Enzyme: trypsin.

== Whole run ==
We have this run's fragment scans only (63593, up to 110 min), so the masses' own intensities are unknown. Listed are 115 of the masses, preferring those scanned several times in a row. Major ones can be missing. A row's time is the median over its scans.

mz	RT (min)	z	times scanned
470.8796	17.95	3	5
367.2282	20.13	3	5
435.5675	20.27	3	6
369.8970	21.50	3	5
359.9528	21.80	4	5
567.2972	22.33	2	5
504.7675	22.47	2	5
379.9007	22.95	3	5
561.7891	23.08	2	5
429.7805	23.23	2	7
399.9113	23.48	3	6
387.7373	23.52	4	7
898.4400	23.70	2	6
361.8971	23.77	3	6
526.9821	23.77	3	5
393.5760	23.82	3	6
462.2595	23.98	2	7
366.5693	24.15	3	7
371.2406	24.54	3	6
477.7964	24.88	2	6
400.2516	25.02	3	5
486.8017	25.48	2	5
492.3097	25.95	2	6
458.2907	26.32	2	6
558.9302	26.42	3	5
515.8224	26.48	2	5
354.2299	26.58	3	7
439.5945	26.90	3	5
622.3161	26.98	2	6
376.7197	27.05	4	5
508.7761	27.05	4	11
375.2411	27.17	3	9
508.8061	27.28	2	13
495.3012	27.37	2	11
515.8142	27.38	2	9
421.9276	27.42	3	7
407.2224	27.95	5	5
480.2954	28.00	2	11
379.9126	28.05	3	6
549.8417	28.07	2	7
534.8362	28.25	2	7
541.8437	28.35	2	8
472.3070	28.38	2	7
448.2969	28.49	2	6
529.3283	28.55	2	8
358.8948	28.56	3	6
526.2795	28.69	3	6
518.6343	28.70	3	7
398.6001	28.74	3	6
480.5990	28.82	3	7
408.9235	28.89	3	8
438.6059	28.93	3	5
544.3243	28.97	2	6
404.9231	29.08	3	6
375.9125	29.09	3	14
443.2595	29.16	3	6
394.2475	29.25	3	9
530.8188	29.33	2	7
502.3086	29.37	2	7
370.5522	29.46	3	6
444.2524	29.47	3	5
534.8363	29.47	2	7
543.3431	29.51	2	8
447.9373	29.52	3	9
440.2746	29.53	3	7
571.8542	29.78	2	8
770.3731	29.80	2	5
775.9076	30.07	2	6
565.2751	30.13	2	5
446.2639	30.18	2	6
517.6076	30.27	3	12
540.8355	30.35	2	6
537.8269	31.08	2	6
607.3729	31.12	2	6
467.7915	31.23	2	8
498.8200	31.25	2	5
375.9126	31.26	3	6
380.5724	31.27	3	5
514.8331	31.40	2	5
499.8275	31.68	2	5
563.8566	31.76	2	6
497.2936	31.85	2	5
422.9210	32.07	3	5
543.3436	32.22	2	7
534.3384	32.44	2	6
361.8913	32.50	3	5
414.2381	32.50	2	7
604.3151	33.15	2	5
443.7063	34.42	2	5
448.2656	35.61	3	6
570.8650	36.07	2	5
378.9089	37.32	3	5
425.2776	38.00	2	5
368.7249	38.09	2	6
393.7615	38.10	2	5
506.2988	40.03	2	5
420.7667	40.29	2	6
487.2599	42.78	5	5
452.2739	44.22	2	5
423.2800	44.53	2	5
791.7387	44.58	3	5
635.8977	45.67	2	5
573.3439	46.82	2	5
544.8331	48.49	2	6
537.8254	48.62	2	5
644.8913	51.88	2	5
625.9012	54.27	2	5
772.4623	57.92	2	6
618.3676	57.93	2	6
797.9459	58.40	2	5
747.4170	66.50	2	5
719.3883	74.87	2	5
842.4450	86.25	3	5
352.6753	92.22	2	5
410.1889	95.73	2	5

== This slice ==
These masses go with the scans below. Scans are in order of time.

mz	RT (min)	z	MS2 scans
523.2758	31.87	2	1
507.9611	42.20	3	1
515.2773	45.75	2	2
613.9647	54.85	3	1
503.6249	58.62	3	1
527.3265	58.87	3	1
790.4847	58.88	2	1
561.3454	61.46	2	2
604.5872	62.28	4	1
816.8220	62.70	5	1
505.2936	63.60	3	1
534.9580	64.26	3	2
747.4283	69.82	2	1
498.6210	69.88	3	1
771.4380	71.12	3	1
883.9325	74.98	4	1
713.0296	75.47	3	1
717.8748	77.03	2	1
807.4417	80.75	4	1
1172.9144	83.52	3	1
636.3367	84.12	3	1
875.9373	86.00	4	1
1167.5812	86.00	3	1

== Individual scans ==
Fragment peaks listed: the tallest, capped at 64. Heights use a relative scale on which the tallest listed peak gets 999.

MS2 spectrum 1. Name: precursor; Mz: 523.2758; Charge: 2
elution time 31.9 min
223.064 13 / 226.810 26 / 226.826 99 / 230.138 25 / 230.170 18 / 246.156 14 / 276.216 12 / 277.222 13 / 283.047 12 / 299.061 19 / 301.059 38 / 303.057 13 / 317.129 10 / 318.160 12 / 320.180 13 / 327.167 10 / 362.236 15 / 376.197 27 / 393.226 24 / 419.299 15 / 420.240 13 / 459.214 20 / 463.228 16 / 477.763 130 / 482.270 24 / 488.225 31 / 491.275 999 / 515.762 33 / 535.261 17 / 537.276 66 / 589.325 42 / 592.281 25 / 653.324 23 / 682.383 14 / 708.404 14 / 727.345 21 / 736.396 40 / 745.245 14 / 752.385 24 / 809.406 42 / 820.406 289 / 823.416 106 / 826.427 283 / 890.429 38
Best match: [TMTpro]-GM[Oxidation]GSFAR - highly likely, 90%
Peak identities: y2 246.156 | b1 362.236 | y3-NH3 376.197 | y3 393.226 | y4-NH3 463.228 | precursor-CH4SO++ 491.275 | y5 537.276 | b4-CH4SO 589.325 | b4 653.324 | b5-CH4SO 736.396

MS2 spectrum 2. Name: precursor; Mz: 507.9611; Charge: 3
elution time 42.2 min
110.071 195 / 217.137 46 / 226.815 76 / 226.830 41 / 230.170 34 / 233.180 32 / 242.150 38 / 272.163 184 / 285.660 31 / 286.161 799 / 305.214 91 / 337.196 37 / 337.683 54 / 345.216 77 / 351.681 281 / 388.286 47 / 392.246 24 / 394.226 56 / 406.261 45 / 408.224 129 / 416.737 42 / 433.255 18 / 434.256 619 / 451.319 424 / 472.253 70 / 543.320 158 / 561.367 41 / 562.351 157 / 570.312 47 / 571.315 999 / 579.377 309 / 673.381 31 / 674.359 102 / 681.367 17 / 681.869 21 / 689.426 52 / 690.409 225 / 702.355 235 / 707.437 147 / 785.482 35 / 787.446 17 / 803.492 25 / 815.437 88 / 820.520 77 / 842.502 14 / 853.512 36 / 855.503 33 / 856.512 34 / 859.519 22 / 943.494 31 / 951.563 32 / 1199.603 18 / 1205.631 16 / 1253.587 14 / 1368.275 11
Best match: [TMTpro]-EHMLQQK[TMTpro] - almost certain, 99%
Peak identities: immonium H 110.071 | internal LQ 242.150 | b2++ 286.161 | cleaved tag 305.214 | b3++ 351.681 | a1 406.261 | b4++ 408.224 | b1 434.256 | y1 451.319 | b5++ 472.253 | a2 543.320 | y2-H2O 561.367 | y2-NH3 562.351 | b2 571.315 | y2 579.377 | a3 674.359 | y3-H2O 689.426 | y3-NH3 690.409 | b3 702.355 | y3 707.437 | a4 787.446 | y4-NH3 803.492 | b4 815.437 | y4 820.520 | b5 943.494 | y5 951.563

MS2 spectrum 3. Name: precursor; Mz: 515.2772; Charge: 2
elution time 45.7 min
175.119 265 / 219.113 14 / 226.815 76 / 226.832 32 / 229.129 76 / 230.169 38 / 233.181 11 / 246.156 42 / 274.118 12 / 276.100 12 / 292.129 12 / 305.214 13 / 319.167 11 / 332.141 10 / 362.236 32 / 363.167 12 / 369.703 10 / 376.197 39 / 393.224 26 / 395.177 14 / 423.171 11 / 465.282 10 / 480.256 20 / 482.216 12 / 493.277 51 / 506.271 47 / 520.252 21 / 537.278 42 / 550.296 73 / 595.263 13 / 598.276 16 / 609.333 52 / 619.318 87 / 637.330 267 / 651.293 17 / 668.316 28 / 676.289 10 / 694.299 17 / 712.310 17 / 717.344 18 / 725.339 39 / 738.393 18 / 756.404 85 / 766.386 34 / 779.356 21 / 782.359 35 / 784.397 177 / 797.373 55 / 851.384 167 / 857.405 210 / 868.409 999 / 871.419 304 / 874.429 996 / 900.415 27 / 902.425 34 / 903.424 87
Relative to scan 1, this peptide measures about 16.00 Da lighter. Recurring here: that scan's b1, y2, y3 and y5. Moved by the same mass: scan 1's b4 to 637.330.
Best match: [TMTpro]-GMGSFAR - almost certain, 99%
Peak identities: y1 175.119 | y2-NH3 229.129 | y2 246.156 | internal GSF-H2O 274.118 | internal MGS 276.100 | internal GSF 292.129 | cleaved tag 305.214 | b1 362.236 | internal GSFA 363.167 | y3-NH3 376.197 | y3 393.224 | internal MGSF 423.171 | a2 465.282 | y4 480.256 | b2 493.277 | precursor-H2O++ 506.271 | y5-NH3 520.252 | y5 537.278 | b3 550.296 | a4 609.333 | b4-H2O 619.318 | b4 637.330 | y6-NH3 651.293 | y6 668.316 | a5 756.404 | b5-H2O 766.386 | b5 784.397

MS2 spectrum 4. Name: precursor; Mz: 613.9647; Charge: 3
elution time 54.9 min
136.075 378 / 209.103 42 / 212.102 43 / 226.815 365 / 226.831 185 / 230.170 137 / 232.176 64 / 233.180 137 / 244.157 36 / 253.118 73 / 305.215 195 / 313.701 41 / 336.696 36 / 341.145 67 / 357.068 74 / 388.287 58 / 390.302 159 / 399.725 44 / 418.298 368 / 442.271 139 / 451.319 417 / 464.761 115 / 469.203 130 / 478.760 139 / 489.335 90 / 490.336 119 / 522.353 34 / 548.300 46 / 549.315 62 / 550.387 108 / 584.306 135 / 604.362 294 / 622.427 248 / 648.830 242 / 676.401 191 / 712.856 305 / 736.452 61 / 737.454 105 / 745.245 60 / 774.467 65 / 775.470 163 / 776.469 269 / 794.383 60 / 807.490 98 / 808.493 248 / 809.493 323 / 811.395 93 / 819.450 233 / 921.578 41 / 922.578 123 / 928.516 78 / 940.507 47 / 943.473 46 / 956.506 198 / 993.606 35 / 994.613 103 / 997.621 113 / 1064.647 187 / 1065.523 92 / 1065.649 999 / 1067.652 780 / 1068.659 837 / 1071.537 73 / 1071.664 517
Best match: [TMTpro]-HMVFHPNEQYAY - almost certain, 99%
Peak identities: immonium Y 136.075 | y2 253.118 | cleaved tag 305.215 | b3++ 336.696 | b1 442.271 | b5++ 478.760 | b7++ 584.306 | b8++ 648.830 | b9++ 712.856 | b10++ 794.383 | b4 819.450 | a5 928.516 | b5 956.506

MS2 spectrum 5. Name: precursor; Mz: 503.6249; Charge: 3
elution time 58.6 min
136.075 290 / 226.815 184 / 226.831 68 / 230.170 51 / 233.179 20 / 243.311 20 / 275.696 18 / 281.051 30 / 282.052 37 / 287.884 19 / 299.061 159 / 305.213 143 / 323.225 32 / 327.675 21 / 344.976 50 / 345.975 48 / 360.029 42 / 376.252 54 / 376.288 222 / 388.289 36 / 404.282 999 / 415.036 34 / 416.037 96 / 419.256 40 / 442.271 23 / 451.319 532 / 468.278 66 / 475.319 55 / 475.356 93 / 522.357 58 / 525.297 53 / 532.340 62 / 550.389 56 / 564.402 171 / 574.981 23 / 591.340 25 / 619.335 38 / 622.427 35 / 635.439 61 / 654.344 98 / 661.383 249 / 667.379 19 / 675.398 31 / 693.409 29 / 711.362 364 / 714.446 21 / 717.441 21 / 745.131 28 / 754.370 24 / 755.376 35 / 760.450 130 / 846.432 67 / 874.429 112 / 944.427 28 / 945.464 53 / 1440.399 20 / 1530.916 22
Best match: [TMTpro]-YGEGYALK[TMTpro] - almost certain, 99%
Peak identities: immonium Y 136.075 | cleaved tag 305.213 | y1 451.319 | b1 468.278 | b2 525.297 | y2 564.402 | y3 635.439 | b3 654.344 | b4 711.362 | a5 846.432 | b5 874.429 | b6 945.464

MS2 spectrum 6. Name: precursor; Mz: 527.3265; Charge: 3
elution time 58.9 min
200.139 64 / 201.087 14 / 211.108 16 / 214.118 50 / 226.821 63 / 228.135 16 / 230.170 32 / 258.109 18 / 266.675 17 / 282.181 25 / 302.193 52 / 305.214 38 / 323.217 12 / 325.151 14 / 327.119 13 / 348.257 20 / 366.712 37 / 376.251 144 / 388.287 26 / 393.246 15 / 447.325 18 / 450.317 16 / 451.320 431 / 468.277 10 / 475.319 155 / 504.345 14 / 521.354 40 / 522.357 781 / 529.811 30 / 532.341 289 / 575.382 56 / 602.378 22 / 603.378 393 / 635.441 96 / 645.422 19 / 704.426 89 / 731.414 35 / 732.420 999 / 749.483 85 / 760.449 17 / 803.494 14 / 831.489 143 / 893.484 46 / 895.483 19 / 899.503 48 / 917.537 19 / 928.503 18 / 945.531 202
Best match: [TMTpro]-AVGAEVNIAK[TMTpro] - almost certain, 99%
Peak identities: internal NI-CO 200.139 | internal AE 201.087 | internal VN 214.118 | internal NI 228.135 | internal GAE 258.109 | cleaved tag 305.214 | a1 348.257 | b1 376.251 | a2 447.325 | y1 451.320 | b2 475.319 | a3 504.345 | y2 522.357 | b3 532.341 | a4 575.382 | b4 603.378 | y3 635.441 | a5 704.426 | b5 732.420 | y4 749.483 | a6 803.494 | b6 831.489 | a7 917.537 | b7-NH3 928.503 | b7 945.531

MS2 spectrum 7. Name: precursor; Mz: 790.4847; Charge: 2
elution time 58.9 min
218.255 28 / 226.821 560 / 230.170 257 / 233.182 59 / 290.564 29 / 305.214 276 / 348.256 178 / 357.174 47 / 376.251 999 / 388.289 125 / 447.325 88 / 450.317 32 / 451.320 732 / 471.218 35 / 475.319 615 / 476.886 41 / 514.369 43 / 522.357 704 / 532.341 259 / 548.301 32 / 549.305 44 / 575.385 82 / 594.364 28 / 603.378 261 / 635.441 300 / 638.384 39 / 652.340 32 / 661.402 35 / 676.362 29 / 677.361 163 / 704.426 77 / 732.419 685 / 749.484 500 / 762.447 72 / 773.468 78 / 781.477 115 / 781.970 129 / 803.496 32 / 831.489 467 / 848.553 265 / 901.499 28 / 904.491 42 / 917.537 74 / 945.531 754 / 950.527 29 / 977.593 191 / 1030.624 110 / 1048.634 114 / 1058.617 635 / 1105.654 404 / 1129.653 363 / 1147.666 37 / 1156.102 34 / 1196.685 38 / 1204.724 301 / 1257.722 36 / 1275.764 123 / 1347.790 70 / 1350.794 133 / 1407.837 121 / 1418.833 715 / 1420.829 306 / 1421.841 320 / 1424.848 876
Same neutral mass as scan 6, at another charge and at about the same time. Recurring here: that scan's b4, b5, b6, b7, y1, y2, y3 and y4.
Best match: [TMTpro]-AVGAEVNIAK[TMTpro] - almost certain, 99%
Peak identities: cleaved tag 305.214 | a1 348.256 | internal VGAE 357.174 | b1 376.251 | a2 447.325 | y1 451.320 | b2 475.319 | y2 522.357 | b3 532.341 | a4 575.385 | b4 603.378 | y3 635.441 | a5 704.426 | b5 732.419 | y4 749.484 | precursor-H2O++ 781.477 | precursor-NH3++ 781.970 | a6 803.496 | b6 831.489 | y5 848.553 | a7 917.537 | b7 945.531 | y6 977.593 | y7-H2O 1030.624 | y7 1048.634 | b8 1058.617 | y8 1105.654 | b9 1129.653 | y9 1204.724

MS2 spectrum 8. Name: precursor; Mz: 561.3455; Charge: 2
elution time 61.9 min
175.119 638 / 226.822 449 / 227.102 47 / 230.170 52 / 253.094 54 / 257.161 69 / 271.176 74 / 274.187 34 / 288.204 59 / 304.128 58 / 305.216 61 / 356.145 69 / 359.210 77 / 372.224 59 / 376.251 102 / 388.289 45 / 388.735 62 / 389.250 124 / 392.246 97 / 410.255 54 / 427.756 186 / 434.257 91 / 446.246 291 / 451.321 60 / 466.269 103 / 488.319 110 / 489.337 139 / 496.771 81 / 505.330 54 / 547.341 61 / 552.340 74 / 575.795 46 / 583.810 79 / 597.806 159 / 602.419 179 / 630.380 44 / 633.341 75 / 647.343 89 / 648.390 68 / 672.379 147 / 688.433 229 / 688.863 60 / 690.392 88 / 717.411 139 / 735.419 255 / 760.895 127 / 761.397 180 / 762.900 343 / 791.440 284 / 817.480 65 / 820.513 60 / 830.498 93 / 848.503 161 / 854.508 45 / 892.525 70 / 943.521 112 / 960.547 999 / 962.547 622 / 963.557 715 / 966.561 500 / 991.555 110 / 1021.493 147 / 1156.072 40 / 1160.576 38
Best match: [TMTpro]-ELTSLVR - about even, 50%; or [TMTpro]-ELTSIVR - about even, 50%
The sequence fits with Ile and with Leu.
Peak identities (top candidate): y1 175.119 | y2-NH3 257.161 | y2 274.187 | cleaved tag 305.216 | b1 434.257 | b2 547.341 | precursor-H2O++ 552.340 | b3-H2O 630.380 | b3 648.390 | y6 688.433 | b4-H2O 717.411 | b4 735.419 | a5 820.513 | b5-H2O 830.498 | b5 848.503

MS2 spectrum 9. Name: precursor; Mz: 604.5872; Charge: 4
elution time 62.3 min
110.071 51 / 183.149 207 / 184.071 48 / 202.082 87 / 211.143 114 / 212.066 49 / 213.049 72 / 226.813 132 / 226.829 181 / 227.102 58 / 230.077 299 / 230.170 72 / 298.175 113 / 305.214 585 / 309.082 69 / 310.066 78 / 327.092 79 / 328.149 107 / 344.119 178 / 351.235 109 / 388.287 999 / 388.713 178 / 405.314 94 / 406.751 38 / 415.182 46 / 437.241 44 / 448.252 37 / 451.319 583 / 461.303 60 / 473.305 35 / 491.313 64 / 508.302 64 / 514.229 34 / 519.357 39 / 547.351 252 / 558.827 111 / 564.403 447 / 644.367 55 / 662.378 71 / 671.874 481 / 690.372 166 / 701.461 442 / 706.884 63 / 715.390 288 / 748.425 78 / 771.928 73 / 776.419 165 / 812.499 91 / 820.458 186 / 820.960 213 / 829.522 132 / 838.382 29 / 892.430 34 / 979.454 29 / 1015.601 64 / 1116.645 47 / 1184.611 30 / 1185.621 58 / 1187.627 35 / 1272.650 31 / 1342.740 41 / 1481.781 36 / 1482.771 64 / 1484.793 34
Best match: NDNK[TMTpro]PLSPETWQHLK[TMTpro] - almost certain, 99%
Peak identities: immonium H 110.071 | internal PL-CO 183.149 | a2 202.082 | internal PL 211.143 | b2-H2O 212.066 | b2-NH3 213.049 | internal PE 227.102 | b2 230.077 | internal PLS 298.175 | cleaved tag 305.214 | b3-NH3 327.092 | internal PET 328.149 | b3 344.119 | y3++ 351.235 | b4++ 388.713 | y4-NH3++ 406.751 | internal SPET 415.182 | b5++ 437.241 | y8+++ 448.252 | y1 451.319 | y5++ 508.302 | internal PETW 514.229 | internal NK[TMTpro]-CO 519.357 | internal NK[TMTpro] 547.351 | y6++ 558.827 | y2 564.403 | internal DNK[TMTpro] 662.378 | y8++ 671.874 | y3 701.461 | y9++ 715.390 | a4 748.425 | y10++ 771.928 | b4 776.419 | y4-NH3 812.499 | y11++ 820.458 | y11++ M+1 820.960 | y4 829.522 | y5 1015.601 | y6 1116.645 | y8 1342.740

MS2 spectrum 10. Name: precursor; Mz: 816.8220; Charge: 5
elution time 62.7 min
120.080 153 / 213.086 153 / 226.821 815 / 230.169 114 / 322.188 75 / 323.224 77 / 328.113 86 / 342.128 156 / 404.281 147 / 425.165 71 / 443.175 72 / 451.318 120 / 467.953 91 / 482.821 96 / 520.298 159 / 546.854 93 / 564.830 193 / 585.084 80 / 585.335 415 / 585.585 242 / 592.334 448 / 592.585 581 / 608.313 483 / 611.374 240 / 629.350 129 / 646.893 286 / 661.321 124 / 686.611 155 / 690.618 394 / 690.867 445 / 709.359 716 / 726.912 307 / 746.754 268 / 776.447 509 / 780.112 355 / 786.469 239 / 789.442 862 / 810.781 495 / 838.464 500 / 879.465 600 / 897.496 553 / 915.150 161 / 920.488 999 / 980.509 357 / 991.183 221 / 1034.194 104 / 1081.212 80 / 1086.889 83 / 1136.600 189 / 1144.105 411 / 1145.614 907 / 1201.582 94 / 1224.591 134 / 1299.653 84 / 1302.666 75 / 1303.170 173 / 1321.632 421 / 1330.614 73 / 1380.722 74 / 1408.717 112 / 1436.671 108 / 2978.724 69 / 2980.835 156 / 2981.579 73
Best match: [TMTpro]-VK[TMTpro]GAQEAHEAIRPAGNQFMDPDETGLTGTQFR - almost certain, 99%
Peak identities: immonium F 120.080 | internal DP 213.086 | y2 322.188 | internal DPD 328.113 | internal PDE 342.128 | b1 404.281 | internal PDET 443.175 | b4++ 482.821 | b9+++ 520.298 | b5++ 546.854 | y5 608.313 | b6++ 611.374 | b7++ 646.893 | y12++ 661.321 | y6 709.359 | b16+++ 746.754 | b17+++ 789.442 | b18+++ 838.464 | y8 879.465 | b20+++ 920.488 | y9 980.509 | b22+++ 991.183 | b23+++ 1034.194 | b25+++ 1086.889 | y11 1224.591 | b31+++ 1302.666 | y12 1321.632 | y13 1436.671

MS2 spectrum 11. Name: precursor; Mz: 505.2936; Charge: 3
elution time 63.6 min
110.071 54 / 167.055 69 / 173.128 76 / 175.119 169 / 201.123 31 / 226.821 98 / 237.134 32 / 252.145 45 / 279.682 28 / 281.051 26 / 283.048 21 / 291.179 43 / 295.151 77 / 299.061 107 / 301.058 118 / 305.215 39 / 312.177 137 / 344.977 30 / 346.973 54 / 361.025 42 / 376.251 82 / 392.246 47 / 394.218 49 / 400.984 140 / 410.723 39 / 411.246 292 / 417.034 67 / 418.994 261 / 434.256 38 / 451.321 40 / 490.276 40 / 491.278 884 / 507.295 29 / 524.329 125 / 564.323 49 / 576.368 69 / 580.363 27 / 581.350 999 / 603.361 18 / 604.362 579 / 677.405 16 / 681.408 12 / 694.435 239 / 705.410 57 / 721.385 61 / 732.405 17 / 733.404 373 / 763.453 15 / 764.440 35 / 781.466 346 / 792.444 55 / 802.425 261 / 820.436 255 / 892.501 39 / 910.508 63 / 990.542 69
Best match: [TMTpro]-ADLESLGIVHR - almost certain, 99%
Peak identities: immonium H 110.071 | internal SL-CO 173.128 | y1 175.119 | internal SL 201.123 | internal VH 237.134 | y5++ 291.179 | y2-NH3 295.151 | cleaved tag 305.215 | y2 312.177 | b1 376.251 | y3-NH3 394.218 | y3 411.246 | b2 491.278 | y4 524.329 | y5-NH3 564.323 | a3 576.368 | y5 581.350 | b3 604.362 | y6-NH3 677.405 | y6 694.435 | a4 705.410 | b4 733.404 | y7-H2O 763.453 | y7-NH3 764.440 | y7 781.466 | a5 792.444 | b5-H2O 802.425 | b5 820.436 | y8-H2O 892.501 | y8 910.508 | b7 990.542

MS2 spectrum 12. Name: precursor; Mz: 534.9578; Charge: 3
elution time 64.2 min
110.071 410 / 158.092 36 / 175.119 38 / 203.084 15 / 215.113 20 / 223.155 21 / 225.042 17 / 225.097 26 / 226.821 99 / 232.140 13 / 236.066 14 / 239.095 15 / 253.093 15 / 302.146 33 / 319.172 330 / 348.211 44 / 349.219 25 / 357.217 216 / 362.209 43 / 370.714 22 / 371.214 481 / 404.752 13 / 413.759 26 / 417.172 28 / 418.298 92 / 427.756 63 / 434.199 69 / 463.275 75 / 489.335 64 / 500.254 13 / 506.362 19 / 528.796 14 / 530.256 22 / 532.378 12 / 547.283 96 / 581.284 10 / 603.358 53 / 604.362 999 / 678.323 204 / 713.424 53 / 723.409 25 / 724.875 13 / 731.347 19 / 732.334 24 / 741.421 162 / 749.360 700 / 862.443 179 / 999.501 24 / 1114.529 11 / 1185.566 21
Best match: [TMTpro]-IADHIAMLDSGR - almost certain, 99%
Peak identities: immonium H 110.071 | y1-NH3 158.092 | y1 175.119 | internal AM 203.084 | y2-NH3 215.113 | internal DH-CO 225.097 | y2 232.140 | internal DH 253.093 | y3-NH3 302.146 | y3 319.172 | b4-H2O++ 362.209 | b4++ 371.214 | y4-NH3 417.172 | b1 418.298 | b5++ 427.756 | y4 434.199 | b6++ 463.275 | b2 489.335 | y9++ 500.254 | b7++ 528.796 | y5-NH3 530.256 | y5 547.283 | b3 604.362 | y6 678.323 | a4 713.424 | b4-H2O 723.409 | y7-H2O 731.347 | y7-NH3 732.334 | b4 741.421 | y7 749.360 | y8 862.443 | y9 999.501 | y10 1114.529 | y11 1185.566

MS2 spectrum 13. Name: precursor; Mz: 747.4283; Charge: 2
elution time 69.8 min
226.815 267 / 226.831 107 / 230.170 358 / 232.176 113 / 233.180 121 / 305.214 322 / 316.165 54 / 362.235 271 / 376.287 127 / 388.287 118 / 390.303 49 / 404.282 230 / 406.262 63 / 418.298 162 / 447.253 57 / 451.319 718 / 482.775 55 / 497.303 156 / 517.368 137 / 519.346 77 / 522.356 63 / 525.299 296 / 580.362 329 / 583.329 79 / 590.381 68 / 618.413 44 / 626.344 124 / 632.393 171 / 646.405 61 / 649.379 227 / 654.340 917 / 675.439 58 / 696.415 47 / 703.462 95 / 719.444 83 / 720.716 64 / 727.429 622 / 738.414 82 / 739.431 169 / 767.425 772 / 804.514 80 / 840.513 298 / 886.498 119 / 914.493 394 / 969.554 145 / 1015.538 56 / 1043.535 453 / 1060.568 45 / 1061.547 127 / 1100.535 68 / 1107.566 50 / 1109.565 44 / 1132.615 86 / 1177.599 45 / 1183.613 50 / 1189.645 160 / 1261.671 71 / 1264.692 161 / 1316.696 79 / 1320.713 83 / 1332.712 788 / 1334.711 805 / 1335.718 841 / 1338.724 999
Best match: [TMTpro]-GYEIFEK[TMTpro] - almost certain, 99%
Peak identities: cleaved tag 305.214 | b1 362.235 | y1 451.319 | a2 497.303 | b2 525.299 | y2 580.362 | a3 626.344 | b3 654.340 | y3 727.429 | a4 739.431 | b4 767.425 | y4 840.513 | a5 886.498 | b5 914.493 | y5 969.554 | a6 1015.538 | b6 1043.535 | y6 1132.615

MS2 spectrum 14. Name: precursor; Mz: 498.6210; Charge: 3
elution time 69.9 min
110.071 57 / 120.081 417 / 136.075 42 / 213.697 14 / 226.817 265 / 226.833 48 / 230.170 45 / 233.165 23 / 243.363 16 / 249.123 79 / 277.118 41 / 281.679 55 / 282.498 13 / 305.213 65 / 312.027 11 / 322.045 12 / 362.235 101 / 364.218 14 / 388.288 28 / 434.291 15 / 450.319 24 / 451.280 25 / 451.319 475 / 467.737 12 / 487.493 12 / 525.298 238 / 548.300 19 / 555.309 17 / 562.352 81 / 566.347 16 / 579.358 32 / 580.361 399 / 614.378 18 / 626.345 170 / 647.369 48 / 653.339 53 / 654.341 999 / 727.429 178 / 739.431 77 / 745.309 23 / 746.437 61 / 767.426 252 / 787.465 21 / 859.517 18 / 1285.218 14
Same neutral mass as scan 13, at another charge and at about the same time. Shared peaks include scan 13's b1, b2, b3, b4, y1, y2 and y3.
Best match: [TMTpro]-GYEIFEK[TMTpro] - almost certain, 98%
Peak identities: immonium F 120.081 | immonium Y 136.075 | internal FE-CO 249.123 | internal FE 277.118 | y2-H2O++ 281.679 | cleaved tag 305.213 | b1 362.235 | y3++ 364.218 | y1-NH3 434.291 | y1 451.319 | b2 525.298 | y2-H2O 562.352 | y2 580.361 | a3 626.345 | b3 654.341 | y3 727.429 | a4 739.431 | b4 767.426

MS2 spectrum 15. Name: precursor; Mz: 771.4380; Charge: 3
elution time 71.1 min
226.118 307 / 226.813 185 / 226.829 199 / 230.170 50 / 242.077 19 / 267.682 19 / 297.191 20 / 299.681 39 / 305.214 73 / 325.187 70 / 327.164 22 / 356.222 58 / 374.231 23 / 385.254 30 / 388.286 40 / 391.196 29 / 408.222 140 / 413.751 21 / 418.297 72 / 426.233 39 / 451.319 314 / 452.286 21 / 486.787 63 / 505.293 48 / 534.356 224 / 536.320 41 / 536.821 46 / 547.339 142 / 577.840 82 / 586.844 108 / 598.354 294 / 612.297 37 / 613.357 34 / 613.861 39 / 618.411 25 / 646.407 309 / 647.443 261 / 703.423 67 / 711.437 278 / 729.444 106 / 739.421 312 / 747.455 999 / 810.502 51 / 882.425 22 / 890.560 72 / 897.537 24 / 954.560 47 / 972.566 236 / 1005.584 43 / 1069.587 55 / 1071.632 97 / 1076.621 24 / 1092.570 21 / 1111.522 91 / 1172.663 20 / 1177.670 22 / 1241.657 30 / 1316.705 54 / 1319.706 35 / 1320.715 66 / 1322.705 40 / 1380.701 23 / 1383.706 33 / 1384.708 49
Best match: [TMTpro]-LEVTPQVTADGSVIM[Oxidation]K[TMTpro] - almost certain, 99%
Peak identities: internal PQ 226.118 | y2-CH4SO++ 267.682 | y2++ 299.681 | cleaved tag 305.214 | internal PQV 325.187 | internal TPQ 327.164 | y3++ 356.222 | b1 418.297 | internal VTPQ 426.233 | y1 451.319 | y2-CH4SO 534.356 | b2 547.339 | y2 598.354 | internal PQVTAD 612.297 | a3 618.411 | b3 646.407 | y3-CH4SO 647.443 | y3 711.437 | b4-H2O 729.444 | b4 747.455 | y4 810.502 | y6-CH4SO 890.560 | y5 897.537 | y6 954.560 | b6 972.566 | y7-CH4SO 1005.584 | y7 1069.587 | b7 1071.632 | y8-CH4SO 1076.621 | y9-CH4SO 1177.670

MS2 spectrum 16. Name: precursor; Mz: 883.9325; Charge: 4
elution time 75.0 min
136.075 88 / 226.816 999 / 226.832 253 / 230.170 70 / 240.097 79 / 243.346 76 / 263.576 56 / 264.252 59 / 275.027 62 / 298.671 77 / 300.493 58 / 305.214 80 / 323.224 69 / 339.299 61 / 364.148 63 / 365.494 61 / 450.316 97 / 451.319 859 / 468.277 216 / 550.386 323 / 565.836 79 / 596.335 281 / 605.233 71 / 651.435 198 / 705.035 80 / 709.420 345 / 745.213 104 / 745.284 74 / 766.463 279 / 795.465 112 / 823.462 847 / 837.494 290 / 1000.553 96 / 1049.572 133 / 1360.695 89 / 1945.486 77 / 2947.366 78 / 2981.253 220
Best match: [TMTpro]-YQLNPQGM[Oxidation]DTSNM[Oxidation]DVFVQQYADTVK[TMTpro] - highly likely, 90%
Peak identities: immonium Y 136.075 | cleaved tag 305.214 | y1 451.319 | b1 468.277 | y2 550.386 | b2 596.335 | y3 651.435 | b3 709.420 | y4 766.463 | a4 795.465 | b4 823.462 | y5 837.494 | y6 1000.553

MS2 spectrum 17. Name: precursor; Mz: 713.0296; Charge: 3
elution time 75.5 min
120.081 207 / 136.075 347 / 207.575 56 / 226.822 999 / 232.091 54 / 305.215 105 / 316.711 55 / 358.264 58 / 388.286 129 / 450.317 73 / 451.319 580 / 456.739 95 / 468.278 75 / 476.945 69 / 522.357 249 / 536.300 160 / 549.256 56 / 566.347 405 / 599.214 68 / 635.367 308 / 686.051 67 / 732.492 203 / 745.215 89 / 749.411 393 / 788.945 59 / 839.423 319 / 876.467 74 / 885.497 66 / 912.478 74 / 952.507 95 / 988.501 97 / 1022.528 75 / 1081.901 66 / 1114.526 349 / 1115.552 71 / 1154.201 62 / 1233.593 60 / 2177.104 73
Best match: [TMTpro]-SSGVNYSDFYFDK[TMTpro] - almost certain, 99%
Peak identities: immonium F 120.081 | immonium Y 136.075 | cleaved tag 305.215 | y1 451.319 | b3 536.300 | y2 566.347 | b4 635.367 | b5 749.411 | b6 912.478 | b8 1114.526

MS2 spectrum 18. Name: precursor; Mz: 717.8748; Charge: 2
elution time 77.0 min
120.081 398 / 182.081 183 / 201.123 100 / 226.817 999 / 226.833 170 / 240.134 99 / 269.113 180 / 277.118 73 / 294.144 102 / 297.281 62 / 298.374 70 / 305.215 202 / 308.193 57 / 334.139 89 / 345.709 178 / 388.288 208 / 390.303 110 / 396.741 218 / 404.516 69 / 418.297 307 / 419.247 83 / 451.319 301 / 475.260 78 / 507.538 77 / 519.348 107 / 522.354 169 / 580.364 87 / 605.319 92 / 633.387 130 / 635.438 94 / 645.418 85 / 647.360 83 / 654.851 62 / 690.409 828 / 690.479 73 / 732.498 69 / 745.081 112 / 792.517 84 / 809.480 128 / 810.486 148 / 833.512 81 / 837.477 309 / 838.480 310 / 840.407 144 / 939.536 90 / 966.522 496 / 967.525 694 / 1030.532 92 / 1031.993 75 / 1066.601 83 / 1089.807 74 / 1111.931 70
Best match: [TMTpro]-LTNGFEVTSY - almost certain, 99%
Peak identities: immonium F 120.081 | y1 182.081 | y2 269.113 | cleaved tag 305.215 | internal GFE 334.139 | a1 390.303 | b1 418.297 | b2 519.348 | b3 633.387 | b4 690.409 | a5 809.480 | b5 837.477 | b5 M+1 838.480 | b6 966.522

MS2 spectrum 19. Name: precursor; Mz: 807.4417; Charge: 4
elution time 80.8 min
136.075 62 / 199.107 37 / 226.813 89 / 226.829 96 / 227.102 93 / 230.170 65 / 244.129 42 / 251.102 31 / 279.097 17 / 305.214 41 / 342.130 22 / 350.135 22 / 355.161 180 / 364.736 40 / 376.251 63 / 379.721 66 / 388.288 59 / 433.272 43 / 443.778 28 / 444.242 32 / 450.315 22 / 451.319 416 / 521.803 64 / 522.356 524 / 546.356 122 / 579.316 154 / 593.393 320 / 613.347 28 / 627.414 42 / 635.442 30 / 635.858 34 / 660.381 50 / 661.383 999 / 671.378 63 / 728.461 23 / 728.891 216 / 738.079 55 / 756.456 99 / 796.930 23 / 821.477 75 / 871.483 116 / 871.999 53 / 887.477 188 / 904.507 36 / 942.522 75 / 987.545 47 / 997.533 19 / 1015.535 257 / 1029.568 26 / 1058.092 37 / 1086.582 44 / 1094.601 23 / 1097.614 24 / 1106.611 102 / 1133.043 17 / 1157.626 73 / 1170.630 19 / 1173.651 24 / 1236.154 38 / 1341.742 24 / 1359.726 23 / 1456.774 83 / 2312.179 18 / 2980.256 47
Best match: [TMTpro]-AGLDPEQPPK[TMTpro]TWQDLADYAAK[TMTpro] - almost certain, 99%
Peak identities: immonium Y 136.075 | internal PE-CO 199.107 | internal PE 227.102 | internal DY-CO 251.102 | internal DY 279.097 | cleaved tag 305.214 | internal DPE 342.130 | internal ADY 350.135 | internal PEQ 355.161 | b1 376.251 | b2 433.272 | y1 451.319 | y2 522.356 | b3 546.356 | y3 593.393 | internal PPK[TMTpro] 627.414 | b4 661.383 | internal PPK[TMTpro]T 728.461 | y14+++ 738.079 | y4 756.456 | b10++ 821.477 | y5 871.483 | b11++ 871.999 | b6 887.477 | y6 942.522 | a7 987.545 | b7-H2O 997.533 | b7 1015.535 | y13++ 1058.092 | b14++ 1086.582 | y14-H2O++ 1097.614 | y14++ 1106.611 | y8 1170.630 | b17++ 1236.154

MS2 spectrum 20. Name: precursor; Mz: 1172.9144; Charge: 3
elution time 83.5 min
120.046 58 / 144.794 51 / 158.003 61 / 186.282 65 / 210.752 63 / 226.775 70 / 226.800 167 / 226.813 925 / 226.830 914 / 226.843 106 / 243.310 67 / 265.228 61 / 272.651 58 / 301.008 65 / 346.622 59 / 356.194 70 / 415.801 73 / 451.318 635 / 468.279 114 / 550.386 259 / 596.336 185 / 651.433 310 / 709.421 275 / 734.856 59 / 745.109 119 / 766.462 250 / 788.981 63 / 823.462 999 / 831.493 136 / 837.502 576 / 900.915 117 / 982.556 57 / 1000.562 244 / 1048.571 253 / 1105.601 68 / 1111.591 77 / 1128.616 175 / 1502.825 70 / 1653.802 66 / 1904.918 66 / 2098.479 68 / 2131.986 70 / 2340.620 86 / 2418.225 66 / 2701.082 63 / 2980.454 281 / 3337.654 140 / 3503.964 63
Relative to scan 16, the neutral mass is about 15.98 Da lighter. The peaks in common include scan 16's b3, b4, y1, y2, y3, y4, y5 and y6.
Best match: [TMTpro]-YQLNPQGM[Oxidation]DTSNMDVFVQQYADTVK[TMTpro] - more likely than not, 80%; or [TMTpro]-YQLNPQGMDTSNM[Oxidation]DVFVQQYADTVK[TMTpro] - less likely, 20%
Too few site-determining ions to place the modification firmly.
Peak identities (top candidate): internal QLN 356.194 | y1 451.318 | b1 468.279 | y2 550.386 | b2 596.336 | y3 651.433 | b3 709.421 | y4 766.462 | b4 823.462 | y5 837.502 | y6-H2O 982.556 | y6 1000.562 | b6 1048.571 | b7 1105.601 | y7-NH3 1111.591 | y7 1128.616 | y10 1502.825

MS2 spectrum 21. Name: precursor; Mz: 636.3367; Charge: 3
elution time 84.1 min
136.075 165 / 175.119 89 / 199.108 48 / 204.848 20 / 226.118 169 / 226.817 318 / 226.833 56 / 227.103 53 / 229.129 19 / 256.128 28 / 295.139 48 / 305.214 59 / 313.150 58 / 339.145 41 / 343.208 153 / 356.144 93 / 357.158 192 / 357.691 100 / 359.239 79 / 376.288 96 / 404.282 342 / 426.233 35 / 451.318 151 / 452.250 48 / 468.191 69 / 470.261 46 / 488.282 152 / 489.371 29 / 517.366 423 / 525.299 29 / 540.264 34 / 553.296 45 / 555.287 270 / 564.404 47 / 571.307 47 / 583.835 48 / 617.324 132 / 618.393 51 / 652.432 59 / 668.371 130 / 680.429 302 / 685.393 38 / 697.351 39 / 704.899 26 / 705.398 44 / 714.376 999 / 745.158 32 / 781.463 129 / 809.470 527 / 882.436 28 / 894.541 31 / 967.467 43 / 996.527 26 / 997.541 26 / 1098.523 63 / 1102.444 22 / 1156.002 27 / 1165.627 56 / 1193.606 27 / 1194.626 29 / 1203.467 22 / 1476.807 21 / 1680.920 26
Best match: [TMTpro]-VLYEMD[Dehydrated]GVPEELAR - highly likely, 85%; or none of these - less likely, 15%
Peak identities: immonium Y 136.075 | y1 175.119 | internal PE-CO 199.108 | internal PE 227.103 | y2-NH3 229.129 | cleaved tag 305.214 | internal PEE 356.144 | y6++ 357.691 | y3 359.239 | a1 376.288 | b1 404.282 | y4 488.282 | a2 489.371 | b2 517.366 | internal PEELA 540.264 | y5 617.324 | a3 652.432 | b3 680.429 | y6-NH3 697.351 | y6 714.376 | b4 809.470 | y10 1098.523 | a8 1165.627 | b8 1193.606

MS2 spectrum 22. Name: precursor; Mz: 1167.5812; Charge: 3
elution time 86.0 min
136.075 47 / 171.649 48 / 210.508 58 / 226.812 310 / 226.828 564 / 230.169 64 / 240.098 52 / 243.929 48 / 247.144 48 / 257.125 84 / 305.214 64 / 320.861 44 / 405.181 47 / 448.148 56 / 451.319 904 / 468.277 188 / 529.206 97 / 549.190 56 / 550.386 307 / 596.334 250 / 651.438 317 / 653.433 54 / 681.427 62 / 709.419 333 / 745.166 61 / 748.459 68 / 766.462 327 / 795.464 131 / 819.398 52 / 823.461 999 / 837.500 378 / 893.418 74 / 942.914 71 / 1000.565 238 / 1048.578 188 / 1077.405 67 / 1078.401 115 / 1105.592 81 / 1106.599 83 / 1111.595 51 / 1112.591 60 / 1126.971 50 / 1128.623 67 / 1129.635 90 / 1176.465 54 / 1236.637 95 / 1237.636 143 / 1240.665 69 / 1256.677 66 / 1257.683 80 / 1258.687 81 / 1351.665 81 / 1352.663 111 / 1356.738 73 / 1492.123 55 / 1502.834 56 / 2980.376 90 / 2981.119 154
Compared with scan 16, this peptide measures about 31.98 Da lighter. The peaks in common include that scan's b3, b4, y1, y2, y3, y4, y5 and y6.
Best match: [TMTpro]-YQLNPQGMDTSNMDVFVQQYADTVK[TMTpro] - almost certain, 99%
Peak identities: immonium Y 136.075 | internal VF 247.144 | internal QQ 257.125 | cleaved tag 305.214 | internal SNMD 448.148 | y1 451.319 | b1 468.277 | internal PQGMD 529.206 | y2 550.386 | b2 596.334 | y3 651.438 | a3 681.427 | b3 709.419 | y4-H2O 748.459 | y4 766.462 | a4 795.464 | b4 823.461 | y5 837.500 | y6 1000.565 | b6 1048.578 | b7 1105.592 | b7 M+1 1106.599 | y7-NH3 1111.595 | y7-NH3 M+1 1112.591 | y7 1128.623 | y7 M+1 1129.635 | b8 1236.637 | b8 M+1 1237.636 | y8 1256.677 | y8 M+1 1257.683 | y8 M+2 1258.687 | b9 1351.665 | b9 M+1 1352.663

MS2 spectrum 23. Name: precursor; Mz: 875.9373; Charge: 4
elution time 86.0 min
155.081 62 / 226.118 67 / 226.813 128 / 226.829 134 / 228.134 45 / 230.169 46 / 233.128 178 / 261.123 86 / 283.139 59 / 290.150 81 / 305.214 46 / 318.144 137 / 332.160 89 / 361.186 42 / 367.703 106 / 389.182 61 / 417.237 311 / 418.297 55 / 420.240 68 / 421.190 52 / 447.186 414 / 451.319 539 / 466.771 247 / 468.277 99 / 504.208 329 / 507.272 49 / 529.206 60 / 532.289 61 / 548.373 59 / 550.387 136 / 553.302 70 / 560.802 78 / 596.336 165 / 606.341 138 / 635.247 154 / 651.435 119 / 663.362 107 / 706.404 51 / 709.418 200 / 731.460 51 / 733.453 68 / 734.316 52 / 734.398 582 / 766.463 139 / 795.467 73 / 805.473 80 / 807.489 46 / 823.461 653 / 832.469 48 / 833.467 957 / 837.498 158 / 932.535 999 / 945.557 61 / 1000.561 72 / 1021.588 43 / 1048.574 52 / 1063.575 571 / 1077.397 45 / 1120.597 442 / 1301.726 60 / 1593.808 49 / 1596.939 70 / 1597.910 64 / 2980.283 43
The same neutral mass as scan 22, in a different charge state and at about the same time. Shared peaks include that scan's b4, b6, y1, y2, y3, y4, y5 and y6.
Best match: [TMTpro]-YQLNPQGMDTSNMDVFVQQYADTVK[TMTpro] - highly likely, 90%
Peak identities: internal PQG 283.139 | cleaved tag 305.214 | y1 451.319 | b1 468.277 | internal PQGMD 529.206 | y2 550.387 | b2 596.336 | y3 651.435 | b3 709.418 | y4 766.463 | a4 795.467 | b4 823.461 | y5 837.498 | y6 1000.561 | b6 1048.574

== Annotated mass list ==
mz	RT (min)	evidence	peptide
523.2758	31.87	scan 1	[TMTpro]-GM[Oxidation]GSFAR
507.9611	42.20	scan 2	[TMTpro]-EHMLQQK[TMTpro]
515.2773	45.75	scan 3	[TMTpro]-GMGSFAR
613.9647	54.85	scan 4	[TMTpro]-HMVFHPNEQYAY
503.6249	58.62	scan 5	[TMTpro]-YGEGYALK[TMTpro]
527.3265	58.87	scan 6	[TMTpro]-AVGAEVNIAK[TMTpro]
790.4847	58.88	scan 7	[TMTpro]-AVGAEVNIAK[TMTpro]
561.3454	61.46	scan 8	[TMTpro]-ELTSLVR (I or L uncertain)
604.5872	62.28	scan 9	NDNK[TMTpro]PLSPETWQHLK[TMTpro]
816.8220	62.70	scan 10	[TMTpro]-VK[TMTpro]GAQEAHEAIRPAGNQFMDPDETGLTGTQFR
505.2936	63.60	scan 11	[TMTpro]-ADLESLGIVHR
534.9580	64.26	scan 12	[TMTpro]-IADHIAMLDSGR
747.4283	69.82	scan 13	[TMTpro]-GYEIFEK[TMTpro]
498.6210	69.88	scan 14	[TMTpro]-GYEIFEK[TMTpro]
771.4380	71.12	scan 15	[TMTpro]-LEVTPQVTADGSVIM[Oxidation]K[TMTpro]
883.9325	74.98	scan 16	[TMTpro]-YQLNPQGM[Oxidation]DTSNM[Oxidation]DVFVQQYADTVK[TMTpro]
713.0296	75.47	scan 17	[TMTpro]-SSGVNYSDFYFDK[TMTpro]
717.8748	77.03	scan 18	[TMTpro]-LTNGFEVTSY
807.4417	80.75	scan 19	[TMTpro]-AGLDPEQPPK[TMTpro]TWQDLADYAAK[TMTpro]
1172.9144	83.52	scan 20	[TMTpro]-YQLNPQGM[Oxidation]DTSNMDVFVQQYADTVK[TMTpro] (site uncertain)
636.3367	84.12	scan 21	[TMTpro]-VLYEMD[Dehydrated]GVPEELAR
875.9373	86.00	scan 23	[TMTpro]-YQLNPQGMDTSNMDVFVQQYADTVK[TMTpro]
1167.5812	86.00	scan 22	[TMTpro]-YQLNPQGMDTSNMDVFVQQYADTVK[TMTpro]